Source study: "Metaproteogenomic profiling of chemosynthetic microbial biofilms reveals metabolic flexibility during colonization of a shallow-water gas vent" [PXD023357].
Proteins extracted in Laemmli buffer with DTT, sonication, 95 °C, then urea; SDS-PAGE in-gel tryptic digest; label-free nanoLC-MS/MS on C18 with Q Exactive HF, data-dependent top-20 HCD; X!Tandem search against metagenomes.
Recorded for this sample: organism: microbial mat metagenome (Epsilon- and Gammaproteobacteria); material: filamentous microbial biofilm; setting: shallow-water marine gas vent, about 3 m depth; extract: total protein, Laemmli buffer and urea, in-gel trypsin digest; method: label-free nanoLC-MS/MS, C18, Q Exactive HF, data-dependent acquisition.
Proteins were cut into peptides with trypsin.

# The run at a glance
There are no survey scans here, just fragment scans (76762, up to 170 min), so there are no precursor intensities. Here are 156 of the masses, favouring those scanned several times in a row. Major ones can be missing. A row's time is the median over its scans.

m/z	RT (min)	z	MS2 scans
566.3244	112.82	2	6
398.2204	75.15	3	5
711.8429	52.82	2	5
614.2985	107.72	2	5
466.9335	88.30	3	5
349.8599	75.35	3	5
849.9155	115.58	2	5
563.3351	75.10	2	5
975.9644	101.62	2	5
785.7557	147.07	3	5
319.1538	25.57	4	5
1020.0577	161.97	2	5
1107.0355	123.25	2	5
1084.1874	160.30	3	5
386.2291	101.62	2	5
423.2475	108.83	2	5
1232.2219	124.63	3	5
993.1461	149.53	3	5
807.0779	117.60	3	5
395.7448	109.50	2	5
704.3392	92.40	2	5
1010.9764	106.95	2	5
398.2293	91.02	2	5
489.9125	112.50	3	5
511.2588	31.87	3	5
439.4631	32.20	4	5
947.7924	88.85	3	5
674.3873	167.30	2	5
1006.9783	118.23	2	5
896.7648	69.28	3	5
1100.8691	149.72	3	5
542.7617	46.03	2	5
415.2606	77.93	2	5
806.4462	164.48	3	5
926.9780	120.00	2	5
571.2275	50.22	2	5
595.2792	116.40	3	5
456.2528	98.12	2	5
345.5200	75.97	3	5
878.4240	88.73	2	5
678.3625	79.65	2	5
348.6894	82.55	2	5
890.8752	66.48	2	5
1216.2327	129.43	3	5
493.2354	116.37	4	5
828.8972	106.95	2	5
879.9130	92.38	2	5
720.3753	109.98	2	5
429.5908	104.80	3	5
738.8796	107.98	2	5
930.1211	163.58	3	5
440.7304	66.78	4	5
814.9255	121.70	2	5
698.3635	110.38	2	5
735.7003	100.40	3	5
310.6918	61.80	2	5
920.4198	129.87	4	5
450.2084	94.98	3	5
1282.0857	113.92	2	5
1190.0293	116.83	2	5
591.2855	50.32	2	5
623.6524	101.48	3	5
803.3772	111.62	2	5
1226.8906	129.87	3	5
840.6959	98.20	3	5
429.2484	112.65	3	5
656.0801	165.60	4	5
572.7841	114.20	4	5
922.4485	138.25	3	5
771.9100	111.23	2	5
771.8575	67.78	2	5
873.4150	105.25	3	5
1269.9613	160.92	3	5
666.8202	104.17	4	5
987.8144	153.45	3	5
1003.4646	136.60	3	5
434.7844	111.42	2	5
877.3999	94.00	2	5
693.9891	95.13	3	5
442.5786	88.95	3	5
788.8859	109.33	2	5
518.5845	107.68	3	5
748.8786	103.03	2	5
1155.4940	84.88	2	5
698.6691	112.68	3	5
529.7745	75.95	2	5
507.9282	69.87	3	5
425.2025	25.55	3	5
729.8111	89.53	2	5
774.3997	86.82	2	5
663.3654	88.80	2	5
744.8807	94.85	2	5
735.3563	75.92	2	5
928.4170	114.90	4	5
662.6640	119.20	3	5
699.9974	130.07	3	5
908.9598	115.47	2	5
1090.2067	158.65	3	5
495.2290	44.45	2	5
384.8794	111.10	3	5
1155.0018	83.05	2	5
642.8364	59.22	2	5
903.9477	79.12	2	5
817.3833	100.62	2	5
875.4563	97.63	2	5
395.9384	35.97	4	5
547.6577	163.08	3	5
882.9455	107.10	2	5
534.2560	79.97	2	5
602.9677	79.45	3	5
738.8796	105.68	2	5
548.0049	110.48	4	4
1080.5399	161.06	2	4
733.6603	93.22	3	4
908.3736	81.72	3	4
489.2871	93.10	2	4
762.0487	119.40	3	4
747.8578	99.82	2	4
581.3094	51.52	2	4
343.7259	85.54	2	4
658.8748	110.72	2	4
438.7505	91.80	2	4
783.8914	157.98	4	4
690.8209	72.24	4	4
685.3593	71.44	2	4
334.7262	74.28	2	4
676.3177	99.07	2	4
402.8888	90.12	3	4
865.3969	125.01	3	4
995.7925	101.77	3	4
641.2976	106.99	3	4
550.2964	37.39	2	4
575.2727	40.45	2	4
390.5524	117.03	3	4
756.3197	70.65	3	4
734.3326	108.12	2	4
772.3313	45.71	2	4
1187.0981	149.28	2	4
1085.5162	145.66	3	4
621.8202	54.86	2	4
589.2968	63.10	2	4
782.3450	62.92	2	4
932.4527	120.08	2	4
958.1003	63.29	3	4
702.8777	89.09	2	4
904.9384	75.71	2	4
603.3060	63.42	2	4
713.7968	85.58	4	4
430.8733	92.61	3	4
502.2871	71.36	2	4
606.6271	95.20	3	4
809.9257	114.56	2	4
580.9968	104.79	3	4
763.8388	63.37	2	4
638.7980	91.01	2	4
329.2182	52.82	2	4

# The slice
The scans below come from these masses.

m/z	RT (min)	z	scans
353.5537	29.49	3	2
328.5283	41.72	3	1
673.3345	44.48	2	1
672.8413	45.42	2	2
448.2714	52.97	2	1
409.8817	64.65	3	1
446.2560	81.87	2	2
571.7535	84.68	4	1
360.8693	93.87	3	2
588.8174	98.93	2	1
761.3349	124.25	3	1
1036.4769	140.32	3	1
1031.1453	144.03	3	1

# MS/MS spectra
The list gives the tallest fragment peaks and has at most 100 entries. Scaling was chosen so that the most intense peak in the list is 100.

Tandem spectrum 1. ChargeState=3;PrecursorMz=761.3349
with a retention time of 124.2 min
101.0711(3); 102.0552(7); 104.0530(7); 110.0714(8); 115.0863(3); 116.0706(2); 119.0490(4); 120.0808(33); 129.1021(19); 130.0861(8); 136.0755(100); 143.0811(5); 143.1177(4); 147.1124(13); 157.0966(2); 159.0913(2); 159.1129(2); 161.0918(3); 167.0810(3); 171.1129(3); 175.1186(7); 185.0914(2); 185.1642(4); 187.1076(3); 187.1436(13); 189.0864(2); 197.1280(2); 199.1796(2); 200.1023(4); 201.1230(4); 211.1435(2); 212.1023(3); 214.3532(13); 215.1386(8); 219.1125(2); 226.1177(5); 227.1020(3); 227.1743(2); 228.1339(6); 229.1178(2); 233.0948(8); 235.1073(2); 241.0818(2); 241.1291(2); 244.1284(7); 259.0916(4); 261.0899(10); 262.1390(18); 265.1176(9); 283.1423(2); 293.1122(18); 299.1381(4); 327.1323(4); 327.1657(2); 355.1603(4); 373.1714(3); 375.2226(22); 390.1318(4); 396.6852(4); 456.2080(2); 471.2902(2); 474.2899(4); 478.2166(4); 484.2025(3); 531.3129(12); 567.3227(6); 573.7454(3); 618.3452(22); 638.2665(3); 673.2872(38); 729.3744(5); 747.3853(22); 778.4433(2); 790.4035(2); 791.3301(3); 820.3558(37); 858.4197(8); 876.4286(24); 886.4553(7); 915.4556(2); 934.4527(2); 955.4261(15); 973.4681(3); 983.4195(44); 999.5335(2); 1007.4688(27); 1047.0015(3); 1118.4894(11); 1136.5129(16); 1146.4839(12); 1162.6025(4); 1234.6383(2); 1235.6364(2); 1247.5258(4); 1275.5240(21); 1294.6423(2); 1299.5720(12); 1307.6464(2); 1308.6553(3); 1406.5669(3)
Hits:
#1 TREGNDFYYEMEESGVLDK [confident]
Labelled peaks:
102.0552 Imm-E
104.0530 Imm-M
120.0808 Imm-F
129.1021 y(1)-H2O
130.0861 y(1)-NH3
136.0755 Imm-Y
147.1124 y(1)
157.0966 GV internal
201.1230 LD-CO internal
229.1178 LD internal
233.0948 EM-CO internal
241.0818 EE-H2O internal
241.1291 b(2)-NH3
244.1284 y(2)-H2O
259.0916 EE internal
261.0899 EM internal
262.1390 y(2)
265.1176 YE-CO internal
293.1122 YE internal
299.1381 YY-CO internal
327.1323 YY internal
373.1714 ESGV internal
375.2226 y(3)
390.1318 EME internal
474.2899 y(4)
531.3129 y(5)
573.7454 b(9) 2+
618.3452 y(6)
638.2665 b(10) 2+
673.2872 b(6)
729.3744 y(7)-H2O
747.3853 y(7)
820.3558 b(7)
858.4197 y(8)-H2O
876.4286 y(8)
955.4261 a(8)
983.4195 b(8)
1007.4688 y(9)
1118.4894 a(9)
1136.5129 y(10)
1146.4839 b(9)
1247.5258 a(10)
1275.5240 b(10)
1299.5720 y(11)
1406.5669 b(11)

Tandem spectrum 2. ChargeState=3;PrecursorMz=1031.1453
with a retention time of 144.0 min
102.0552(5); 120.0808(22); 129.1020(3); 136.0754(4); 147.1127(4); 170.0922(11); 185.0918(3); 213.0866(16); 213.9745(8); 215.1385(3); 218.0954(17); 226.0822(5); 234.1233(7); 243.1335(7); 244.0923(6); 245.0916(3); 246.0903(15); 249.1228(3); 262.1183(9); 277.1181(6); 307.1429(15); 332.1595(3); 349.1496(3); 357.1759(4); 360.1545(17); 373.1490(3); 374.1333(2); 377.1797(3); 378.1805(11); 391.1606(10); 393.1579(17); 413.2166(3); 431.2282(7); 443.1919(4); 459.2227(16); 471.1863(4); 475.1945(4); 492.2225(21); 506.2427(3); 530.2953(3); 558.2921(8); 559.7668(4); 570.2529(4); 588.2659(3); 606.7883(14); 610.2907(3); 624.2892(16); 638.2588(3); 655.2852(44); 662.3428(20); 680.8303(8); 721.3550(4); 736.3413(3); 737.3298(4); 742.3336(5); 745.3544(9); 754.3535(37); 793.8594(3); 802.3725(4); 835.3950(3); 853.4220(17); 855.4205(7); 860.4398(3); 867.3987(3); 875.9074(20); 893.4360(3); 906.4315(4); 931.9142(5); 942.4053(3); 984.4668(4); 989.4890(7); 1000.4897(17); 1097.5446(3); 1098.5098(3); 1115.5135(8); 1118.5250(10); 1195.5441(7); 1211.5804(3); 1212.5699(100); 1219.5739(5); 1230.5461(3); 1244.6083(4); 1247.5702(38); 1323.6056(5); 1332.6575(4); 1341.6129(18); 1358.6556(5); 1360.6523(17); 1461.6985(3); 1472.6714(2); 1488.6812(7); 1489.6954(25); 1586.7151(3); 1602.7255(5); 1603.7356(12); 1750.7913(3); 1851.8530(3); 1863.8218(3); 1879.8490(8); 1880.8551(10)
Hits: unknown

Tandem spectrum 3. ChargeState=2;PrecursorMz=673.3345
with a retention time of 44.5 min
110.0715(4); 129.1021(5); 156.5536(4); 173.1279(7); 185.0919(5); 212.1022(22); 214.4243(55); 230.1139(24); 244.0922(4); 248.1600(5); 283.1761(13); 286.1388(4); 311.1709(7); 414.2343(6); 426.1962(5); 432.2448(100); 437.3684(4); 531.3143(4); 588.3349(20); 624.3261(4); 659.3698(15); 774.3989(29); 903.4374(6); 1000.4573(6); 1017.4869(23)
Hits:
#1 GASINEN[Deamidated]AGVPSTK [confident]
Labelled peaks:
129.1021 y(1)-H2O
185.0919 PS internal
244.0922 NE internal
248.1600 y(2)
286.1388 PST internal
311.1709 b(4)-H2O
414.2343 y(4)-H2O
426.1962 b(5)-NH3
432.2448 y(4)
531.3143 y(5)
588.3349 y(6)
659.3698 y(7)
774.3989 y(8)
903.4374 y(9)
1000.4573 y(10)-NH3
1017.4869 y(10)

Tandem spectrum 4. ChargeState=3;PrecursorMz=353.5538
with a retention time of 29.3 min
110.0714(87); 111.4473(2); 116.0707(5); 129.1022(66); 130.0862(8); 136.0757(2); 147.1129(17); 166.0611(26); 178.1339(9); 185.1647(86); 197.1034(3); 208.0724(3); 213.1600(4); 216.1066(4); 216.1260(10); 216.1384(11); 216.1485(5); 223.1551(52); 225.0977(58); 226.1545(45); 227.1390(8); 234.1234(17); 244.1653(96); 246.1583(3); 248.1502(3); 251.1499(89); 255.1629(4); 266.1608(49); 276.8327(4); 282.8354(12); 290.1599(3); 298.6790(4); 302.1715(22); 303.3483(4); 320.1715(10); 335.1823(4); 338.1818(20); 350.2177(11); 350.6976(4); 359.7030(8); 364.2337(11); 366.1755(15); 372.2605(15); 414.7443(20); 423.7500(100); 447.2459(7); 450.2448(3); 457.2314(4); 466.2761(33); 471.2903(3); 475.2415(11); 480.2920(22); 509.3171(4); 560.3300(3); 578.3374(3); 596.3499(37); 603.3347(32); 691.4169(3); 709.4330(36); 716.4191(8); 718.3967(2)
Hits:
#1 VIHLSHKPK [confident]
Labelled peaks:
110.0714 Imm-H
129.1022 y(1)-H2O
130.0862 y(1)-NH3
147.1129 y(1)
185.1647 a(2)
197.1034 SH-CO internal
213.1600 b(2)
223.1551 IH-CO internal
225.0977 SH internal
226.1545 y(2)-H2O
227.1390 y(2)-NH3
244.1653 y(2)
251.1499 IH internal
255.1629 y(4) 2+
266.1608 HK internal
282.8354 y(7) 3+
298.6790 y(5) 2+
320.1715 HLS-H2O internal
338.1818 HLS internal
350.2177 b(3)
364.2337 IHL internal
372.2605 y(3)
414.7443 y(7)-H2O 2+
423.7500 y(7) 2+
450.2448 SHKP internal
466.2761 LSHK internal
471.2903 y(8)-H2O 2+
475.2415 HLSH internal
480.2920 y(8) 2+
509.3171 y(4)
578.3374 y(5)-H2O
596.3499 y(5)
691.4169 y(6)-H2O
709.4330 y(6)

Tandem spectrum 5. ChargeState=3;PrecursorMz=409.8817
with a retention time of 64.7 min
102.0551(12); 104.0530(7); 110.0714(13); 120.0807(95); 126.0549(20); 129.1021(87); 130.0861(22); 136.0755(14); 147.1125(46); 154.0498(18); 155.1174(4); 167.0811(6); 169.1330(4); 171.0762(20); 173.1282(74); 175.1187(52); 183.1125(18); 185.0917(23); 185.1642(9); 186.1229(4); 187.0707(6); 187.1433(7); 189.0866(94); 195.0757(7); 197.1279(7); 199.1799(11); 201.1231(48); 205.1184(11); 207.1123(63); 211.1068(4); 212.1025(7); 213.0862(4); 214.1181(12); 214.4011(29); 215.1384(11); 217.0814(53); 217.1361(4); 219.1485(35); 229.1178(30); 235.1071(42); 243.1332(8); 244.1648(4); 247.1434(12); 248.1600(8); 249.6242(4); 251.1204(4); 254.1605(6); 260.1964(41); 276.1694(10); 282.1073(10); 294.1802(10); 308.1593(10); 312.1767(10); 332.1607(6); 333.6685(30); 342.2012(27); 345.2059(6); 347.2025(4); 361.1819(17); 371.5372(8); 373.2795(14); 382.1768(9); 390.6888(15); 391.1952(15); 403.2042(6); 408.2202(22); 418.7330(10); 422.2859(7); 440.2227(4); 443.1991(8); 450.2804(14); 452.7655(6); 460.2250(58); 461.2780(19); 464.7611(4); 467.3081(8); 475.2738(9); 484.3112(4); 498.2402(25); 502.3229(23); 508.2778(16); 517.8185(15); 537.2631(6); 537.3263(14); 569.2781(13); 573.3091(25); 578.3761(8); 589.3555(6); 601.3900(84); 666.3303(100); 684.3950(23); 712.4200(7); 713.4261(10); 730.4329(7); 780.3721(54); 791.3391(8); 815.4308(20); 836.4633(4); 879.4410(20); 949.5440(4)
Hits:
#1 DPSIMFKPHR [confident]
Labelled peaks:
104.0530 Imm-M
110.0714 Imm-H
120.0807 Imm-F
175.1187 y(1)
185.0917 a(2)
195.0757 b(2)-H2O
205.1184 y(3) 2+
213.0862 b(2)
282.1073 b(3)-H2O
312.1767 y(2)
371.5372 y(9) 3+
408.2202 y(6) 2+
464.7611 y(7) 2+
508.2778 y(8) 2+
537.3263 y(4)
684.3950 y(5)
815.4308 y(6)

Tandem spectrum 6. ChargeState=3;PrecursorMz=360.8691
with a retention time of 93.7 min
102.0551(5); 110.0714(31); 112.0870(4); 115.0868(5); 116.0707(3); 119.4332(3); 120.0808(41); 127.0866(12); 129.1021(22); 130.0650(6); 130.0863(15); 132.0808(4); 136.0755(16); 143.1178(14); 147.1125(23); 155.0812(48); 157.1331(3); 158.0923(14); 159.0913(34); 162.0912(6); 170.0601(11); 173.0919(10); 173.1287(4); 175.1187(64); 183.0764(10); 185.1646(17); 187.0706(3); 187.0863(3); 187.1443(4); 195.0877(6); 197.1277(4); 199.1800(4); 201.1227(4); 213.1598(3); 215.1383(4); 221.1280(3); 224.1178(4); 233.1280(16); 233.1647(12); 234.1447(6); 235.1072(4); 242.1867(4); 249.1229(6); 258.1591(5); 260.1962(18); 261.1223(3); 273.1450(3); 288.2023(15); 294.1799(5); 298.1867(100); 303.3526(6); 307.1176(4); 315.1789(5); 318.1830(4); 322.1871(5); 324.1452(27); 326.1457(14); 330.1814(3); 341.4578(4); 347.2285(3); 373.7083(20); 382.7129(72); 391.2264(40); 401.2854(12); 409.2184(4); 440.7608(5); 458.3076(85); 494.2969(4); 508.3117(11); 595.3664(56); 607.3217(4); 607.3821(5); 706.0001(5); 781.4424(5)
Hits:
#1 EAVWHGLIR [confident]
Labelled peaks:
102.0551 a(1)
110.0714 Imm-H
112.0870 Imm-R-NH3
158.0923 y(1)-NH3
159.0913 Imm-W
173.0919 a(2)
175.1187 y(1)
183.0764 b(2)-H2O
195.0877 HG internal
288.2023 y(2)
298.1867 y(5) 2+
324.1452 WH internal
382.7129 y(6)-NH3 2+
391.2264 y(6) 2+
401.2854 y(3)
440.7608 y(7) 2+
458.3076 y(4)
595.3664 y(5)
781.4424 y(6)

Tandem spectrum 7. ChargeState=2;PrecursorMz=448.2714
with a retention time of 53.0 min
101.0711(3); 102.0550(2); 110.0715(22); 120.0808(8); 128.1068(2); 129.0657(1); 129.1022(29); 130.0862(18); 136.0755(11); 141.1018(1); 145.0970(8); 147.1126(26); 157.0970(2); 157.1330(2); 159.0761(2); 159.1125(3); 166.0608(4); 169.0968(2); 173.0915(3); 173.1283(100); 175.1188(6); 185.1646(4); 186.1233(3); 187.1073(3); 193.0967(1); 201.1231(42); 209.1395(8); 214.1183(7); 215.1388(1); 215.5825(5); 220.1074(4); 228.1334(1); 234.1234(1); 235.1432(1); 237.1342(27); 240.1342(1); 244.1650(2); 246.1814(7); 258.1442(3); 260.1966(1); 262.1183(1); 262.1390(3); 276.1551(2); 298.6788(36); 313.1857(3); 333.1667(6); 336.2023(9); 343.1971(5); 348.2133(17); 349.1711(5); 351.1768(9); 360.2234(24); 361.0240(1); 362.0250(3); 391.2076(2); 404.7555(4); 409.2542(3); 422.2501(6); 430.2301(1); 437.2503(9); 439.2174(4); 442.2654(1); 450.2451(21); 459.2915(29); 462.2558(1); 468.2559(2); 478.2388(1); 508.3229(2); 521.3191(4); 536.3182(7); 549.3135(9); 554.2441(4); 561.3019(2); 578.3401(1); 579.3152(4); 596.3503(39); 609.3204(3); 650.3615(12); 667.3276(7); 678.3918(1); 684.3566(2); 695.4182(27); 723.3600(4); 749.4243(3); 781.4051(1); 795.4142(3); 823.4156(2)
Hits:
#1 SLVHVNVK [confident]
Labelled peaks:
110.0715 Imm-H
129.1022 y(1)-H2O
130.0862 y(1)-NH3
147.1126 y(1)
173.1283 a(2)
186.1233 VN-CO internal
201.1231 b(2)
209.1395 VH-CO internal
214.1183 VN internal
237.1342 VH internal
246.1814 y(2)
298.6788 y(5) 2+
313.1857 VNV internal
336.2023 VHV internal
343.1971 y(3)-NH3
348.2133 y(6) 2+
351.1768 HVN internal
360.2234 y(3)
404.7555 y(7) 2+
409.2542 a(4)
437.2503 b(4)
442.2654 y(4)-NH3
450.2451 VHVN internal
459.2915 y(4)
508.3229 a(5)
536.3182 b(5)
596.3503 y(5)
650.3615 b(6)
678.3918 y(6)-NH3
695.4182 y(6)
749.4243 b(7)

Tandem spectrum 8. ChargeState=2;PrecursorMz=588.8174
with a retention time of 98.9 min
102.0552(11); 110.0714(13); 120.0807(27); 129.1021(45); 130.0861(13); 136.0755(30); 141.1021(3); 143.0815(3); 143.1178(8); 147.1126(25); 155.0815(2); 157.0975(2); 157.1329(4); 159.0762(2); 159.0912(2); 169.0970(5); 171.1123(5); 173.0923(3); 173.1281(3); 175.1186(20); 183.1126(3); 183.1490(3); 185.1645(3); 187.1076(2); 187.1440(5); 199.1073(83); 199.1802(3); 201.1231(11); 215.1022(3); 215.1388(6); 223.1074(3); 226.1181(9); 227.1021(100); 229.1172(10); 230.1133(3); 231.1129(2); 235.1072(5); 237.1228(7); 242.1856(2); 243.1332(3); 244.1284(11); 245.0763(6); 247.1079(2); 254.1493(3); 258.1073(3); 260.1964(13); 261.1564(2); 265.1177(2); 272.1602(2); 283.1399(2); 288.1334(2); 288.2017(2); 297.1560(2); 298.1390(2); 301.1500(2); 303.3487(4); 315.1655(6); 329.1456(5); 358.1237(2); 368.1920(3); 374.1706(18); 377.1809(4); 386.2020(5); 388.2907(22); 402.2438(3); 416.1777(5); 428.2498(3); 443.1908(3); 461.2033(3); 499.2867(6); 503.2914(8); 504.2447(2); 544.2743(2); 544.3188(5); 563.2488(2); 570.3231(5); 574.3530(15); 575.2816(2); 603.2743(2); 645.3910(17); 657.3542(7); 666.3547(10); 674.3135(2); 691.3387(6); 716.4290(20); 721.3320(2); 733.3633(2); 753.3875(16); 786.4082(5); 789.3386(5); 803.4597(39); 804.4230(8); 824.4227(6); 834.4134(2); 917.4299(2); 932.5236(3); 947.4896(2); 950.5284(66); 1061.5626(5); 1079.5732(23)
Hits:
#1 PEFSAAADKLK [confident]
Labelled peaks:
102.0552 Imm-E
120.0807 Imm-F
129.1021 y(1)-H2O
130.0861 y(1)-NH3
143.0815 AA internal
147.1126 y(1)
159.0762 SA internal
199.1073 a(2)
227.1021 b(2)
230.1133 SAA internal
235.1072 FS internal
242.1856 y(2)-H2O
244.1284 DK internal
258.1073 AAD internal
260.1964 y(2)
301.1500 SAAA internal
315.1655 ADK internal
329.1456 AAAD internal
374.1706 b(3)
377.1809 FSAA internal
386.2020 AADK internal
388.2907 y(3)
428.2498 ADKL internal
443.1908 b(4)-H2O
461.2033 b(4)
574.3530 y(5)
575.2816 a(6)
603.2743 b(6)
645.3910 y(6)
674.3135 b(7)
716.4290 y(7)
789.3386 b(8)
803.4597 y(8)
917.4299 b(9)
932.5236 y(9)-H2O
950.5284 y(9)
1061.5626 y(10)-H2O
1079.5732 y(10)

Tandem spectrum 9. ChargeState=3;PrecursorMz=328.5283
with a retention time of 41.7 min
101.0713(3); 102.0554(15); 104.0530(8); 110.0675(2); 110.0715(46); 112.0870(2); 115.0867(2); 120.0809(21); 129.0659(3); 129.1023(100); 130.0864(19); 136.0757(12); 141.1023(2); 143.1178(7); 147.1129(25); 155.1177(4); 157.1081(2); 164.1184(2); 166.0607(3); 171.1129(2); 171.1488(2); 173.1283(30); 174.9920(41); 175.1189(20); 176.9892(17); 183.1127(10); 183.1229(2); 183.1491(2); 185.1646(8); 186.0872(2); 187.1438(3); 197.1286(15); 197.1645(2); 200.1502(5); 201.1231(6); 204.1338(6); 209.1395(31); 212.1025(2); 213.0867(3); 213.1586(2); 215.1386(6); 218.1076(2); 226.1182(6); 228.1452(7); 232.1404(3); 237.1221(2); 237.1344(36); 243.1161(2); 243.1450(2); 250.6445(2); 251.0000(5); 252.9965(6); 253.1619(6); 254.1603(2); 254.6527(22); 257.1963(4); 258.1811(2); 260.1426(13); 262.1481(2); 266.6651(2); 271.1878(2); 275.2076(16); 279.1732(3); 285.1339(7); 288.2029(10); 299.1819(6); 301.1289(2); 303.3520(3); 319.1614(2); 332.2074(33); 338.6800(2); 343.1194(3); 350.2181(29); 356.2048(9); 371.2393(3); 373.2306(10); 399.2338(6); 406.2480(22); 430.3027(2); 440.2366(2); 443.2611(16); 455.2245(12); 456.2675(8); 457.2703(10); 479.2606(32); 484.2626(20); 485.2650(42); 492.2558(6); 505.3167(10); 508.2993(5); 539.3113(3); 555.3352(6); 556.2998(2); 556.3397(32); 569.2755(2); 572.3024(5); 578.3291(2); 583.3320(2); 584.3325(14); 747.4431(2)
Hits:
#1 HVLEVMKK [confident]
Labelled peaks:
102.0554 Imm-E
104.0530 Imm-M
110.0675 b(2)-H2O 2+
110.0715 Imm-H
129.1023 y(1)-H2O
130.0864 y(1)-NH3
147.1129 y(1)
209.1395 a(2)
237.1344 b(2)
253.1619 y(4) 2+
257.1963 y(2)-H2O
258.1811 y(2)-NH3
275.2076 y(2)
332.2074 b(3)-H2O
350.2181 b(3)
406.2480 y(3)
479.2606 b(4)
505.3167 y(4)
578.3291 b(5)
747.4431 y(6)

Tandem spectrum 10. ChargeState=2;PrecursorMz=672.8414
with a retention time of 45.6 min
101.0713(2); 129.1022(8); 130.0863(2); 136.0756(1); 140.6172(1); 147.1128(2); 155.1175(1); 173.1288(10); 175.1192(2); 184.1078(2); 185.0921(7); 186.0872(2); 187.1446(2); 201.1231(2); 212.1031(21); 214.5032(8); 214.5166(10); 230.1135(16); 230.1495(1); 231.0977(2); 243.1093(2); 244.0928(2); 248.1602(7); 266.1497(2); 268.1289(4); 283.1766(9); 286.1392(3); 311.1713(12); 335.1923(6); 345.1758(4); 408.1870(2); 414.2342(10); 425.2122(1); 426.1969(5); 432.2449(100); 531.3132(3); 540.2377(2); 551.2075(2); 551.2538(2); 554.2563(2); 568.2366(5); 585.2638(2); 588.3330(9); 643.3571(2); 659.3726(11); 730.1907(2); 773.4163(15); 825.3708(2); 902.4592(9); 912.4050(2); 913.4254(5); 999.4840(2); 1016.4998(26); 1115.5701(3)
Relative to scan 3, the neutral mass is about 0.99 Da lighter. Recurring here: that scan's y(2), y(4), y(5), y(6) and y(7). Moved by the same mass: scan 3's y(8) to 773.4163, y(9) to 902.4592, y(10) to 1016.4998.
Hits:
#1 GASINENAGVPSTK [confident]
Labelled peaks:
101.0713 a(2)
129.1022 y(1)-H2O
130.0863 y(1)-NH3
147.1128 y(1)
173.1288 SI-CO internal
185.0921 PS internal
186.0872 NA internal
201.1231 SI internal
230.1495 y(2)-H2O
243.1093 NAG internal
244.0928 NE internal
248.1602 y(2)
268.1289 PST-H2O internal
286.1392 PST internal
311.1713 b(4)-H2O
335.1923 y(3)
414.2342 y(4)-H2O
425.2122 b(5)-H2O
426.1969 b(5)-NH3
432.2449 y(4)
531.3132 y(5)
554.2563 b(6)-H2O
588.3330 y(6)
659.3726 y(7)
773.4163 y(8)
902.4592 y(9)
1016.4998 y(10)

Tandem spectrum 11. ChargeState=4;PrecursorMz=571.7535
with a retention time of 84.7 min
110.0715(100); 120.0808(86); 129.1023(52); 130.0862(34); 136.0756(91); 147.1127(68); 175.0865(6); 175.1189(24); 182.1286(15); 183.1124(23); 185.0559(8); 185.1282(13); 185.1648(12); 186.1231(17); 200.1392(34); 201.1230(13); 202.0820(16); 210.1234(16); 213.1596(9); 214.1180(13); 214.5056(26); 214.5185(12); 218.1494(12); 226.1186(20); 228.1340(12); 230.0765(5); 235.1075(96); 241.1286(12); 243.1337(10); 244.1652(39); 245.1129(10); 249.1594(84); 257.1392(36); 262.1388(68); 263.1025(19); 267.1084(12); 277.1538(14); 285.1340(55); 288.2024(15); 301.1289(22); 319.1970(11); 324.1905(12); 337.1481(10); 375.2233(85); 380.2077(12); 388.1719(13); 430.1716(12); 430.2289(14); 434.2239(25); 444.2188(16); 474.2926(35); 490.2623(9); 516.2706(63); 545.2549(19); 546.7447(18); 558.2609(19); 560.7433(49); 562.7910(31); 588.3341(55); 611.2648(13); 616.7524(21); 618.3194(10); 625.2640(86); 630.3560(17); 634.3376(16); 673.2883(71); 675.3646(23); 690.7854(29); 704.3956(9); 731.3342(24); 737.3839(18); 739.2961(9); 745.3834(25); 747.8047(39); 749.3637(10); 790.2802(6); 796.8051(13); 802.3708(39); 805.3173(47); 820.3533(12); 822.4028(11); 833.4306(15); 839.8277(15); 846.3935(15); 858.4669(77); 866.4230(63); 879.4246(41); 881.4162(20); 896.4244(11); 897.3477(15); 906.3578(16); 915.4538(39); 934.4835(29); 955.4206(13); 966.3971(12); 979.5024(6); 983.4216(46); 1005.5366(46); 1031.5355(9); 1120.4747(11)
Hits:
#1 TREGNDFYYEMEESGVLDK selected as M+2 [confident]
Labelled peaks:
120.0808 Imm-F
129.1023 y(1)-H2O
130.0862 y(1)-NH3
136.0756 Imm-Y
147.1127 y(1)
241.1286 b(2)-NH3
245.1129 y(2)-NH3
262.1388 y(2)
337.1481 b(6) 2+
375.2233 y(3)
444.2188 b(4)
474.2926 y(4)
558.2609 b(5)
673.2883 b(6)
820.3533 b(7)
955.4206 a(8)
966.3971 b(8)-NH3
983.4216 b(8)

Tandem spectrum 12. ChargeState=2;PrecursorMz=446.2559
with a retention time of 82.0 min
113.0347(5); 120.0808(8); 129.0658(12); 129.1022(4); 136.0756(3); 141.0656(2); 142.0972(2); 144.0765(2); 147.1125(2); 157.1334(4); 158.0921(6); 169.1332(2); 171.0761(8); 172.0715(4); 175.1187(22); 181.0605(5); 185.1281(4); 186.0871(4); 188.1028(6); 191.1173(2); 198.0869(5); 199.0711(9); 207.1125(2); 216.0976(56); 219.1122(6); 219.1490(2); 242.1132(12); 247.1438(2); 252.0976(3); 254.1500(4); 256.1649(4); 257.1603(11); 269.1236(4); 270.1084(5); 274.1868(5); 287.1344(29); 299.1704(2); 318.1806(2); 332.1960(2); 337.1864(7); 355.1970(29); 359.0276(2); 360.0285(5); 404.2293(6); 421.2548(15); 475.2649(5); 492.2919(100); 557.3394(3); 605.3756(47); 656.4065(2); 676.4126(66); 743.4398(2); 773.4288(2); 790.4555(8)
Hits:
#1 TNAIAFVR [confident]
Labelled peaks:
120.0808 Imm-F
157.1334 AI-CO internal
158.0921 y(1)-NH3
175.1187 y(1)
185.1281 AI internal
186.0871 NA internal
188.1028 a(2)
191.1173 AF-CO internal
198.0869 b(2)-H2O
199.0711 b(2)-NH3
216.0976 b(2)
219.1122 AF internal
219.1490 FV-CO internal
247.1438 FV internal
256.1649 AIA internal
257.1603 y(2)-NH3
269.1236 b(3)-H2O
270.1084 b(3)-NH3
274.1868 y(2)
287.1344 b(3)
299.1704 NAI internal
318.1806 AFV internal
332.1960 IAF internal
404.2293 y(3)-NH3
421.2548 y(3)
475.2649 y(4)-NH3
492.2919 y(4)
605.3756 y(5)
676.4126 y(6)
773.4288 y(7)-NH3
790.4555 y(7)

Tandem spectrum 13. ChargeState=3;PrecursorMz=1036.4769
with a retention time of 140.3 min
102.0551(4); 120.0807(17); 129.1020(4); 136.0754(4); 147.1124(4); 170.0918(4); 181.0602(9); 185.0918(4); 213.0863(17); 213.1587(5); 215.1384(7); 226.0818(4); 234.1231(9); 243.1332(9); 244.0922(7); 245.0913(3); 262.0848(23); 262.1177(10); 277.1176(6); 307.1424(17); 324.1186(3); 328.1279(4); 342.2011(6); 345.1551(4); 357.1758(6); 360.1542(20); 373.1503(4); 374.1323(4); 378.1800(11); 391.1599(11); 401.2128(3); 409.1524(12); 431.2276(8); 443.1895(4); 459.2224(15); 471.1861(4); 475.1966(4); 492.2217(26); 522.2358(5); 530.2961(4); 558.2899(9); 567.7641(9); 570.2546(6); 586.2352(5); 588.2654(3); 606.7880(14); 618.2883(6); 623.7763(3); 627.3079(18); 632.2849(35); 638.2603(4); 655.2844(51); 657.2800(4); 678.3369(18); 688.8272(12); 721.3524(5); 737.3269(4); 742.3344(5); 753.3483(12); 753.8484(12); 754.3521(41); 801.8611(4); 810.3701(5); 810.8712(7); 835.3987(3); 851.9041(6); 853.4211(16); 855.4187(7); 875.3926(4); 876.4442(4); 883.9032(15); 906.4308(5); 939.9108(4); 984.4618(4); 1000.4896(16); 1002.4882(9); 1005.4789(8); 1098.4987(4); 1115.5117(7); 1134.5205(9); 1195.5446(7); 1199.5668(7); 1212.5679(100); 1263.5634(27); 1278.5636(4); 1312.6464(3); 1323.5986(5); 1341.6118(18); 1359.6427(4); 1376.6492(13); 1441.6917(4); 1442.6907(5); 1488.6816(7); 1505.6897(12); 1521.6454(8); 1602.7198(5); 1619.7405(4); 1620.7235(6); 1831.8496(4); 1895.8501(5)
Hits: unknown

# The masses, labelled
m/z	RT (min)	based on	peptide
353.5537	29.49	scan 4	VIHLSHKPK
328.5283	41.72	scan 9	HVLEVMKK
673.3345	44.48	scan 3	GASINEN[Deamidated]AGVPSTK
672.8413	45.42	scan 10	GASINENAGVPSTK
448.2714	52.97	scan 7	SLVHVNVK
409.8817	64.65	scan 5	DPSIMFKPHR
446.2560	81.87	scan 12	TNAIAFVR
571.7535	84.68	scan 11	TREGNDFYYEMEESGVLDK selected as M+2
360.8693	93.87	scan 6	EAVWHGLIR
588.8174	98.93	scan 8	PEFSAAADKLK
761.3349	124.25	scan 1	TREGNDFYYEMEESGVLDK
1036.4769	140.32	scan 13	unknown
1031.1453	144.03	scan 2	unknown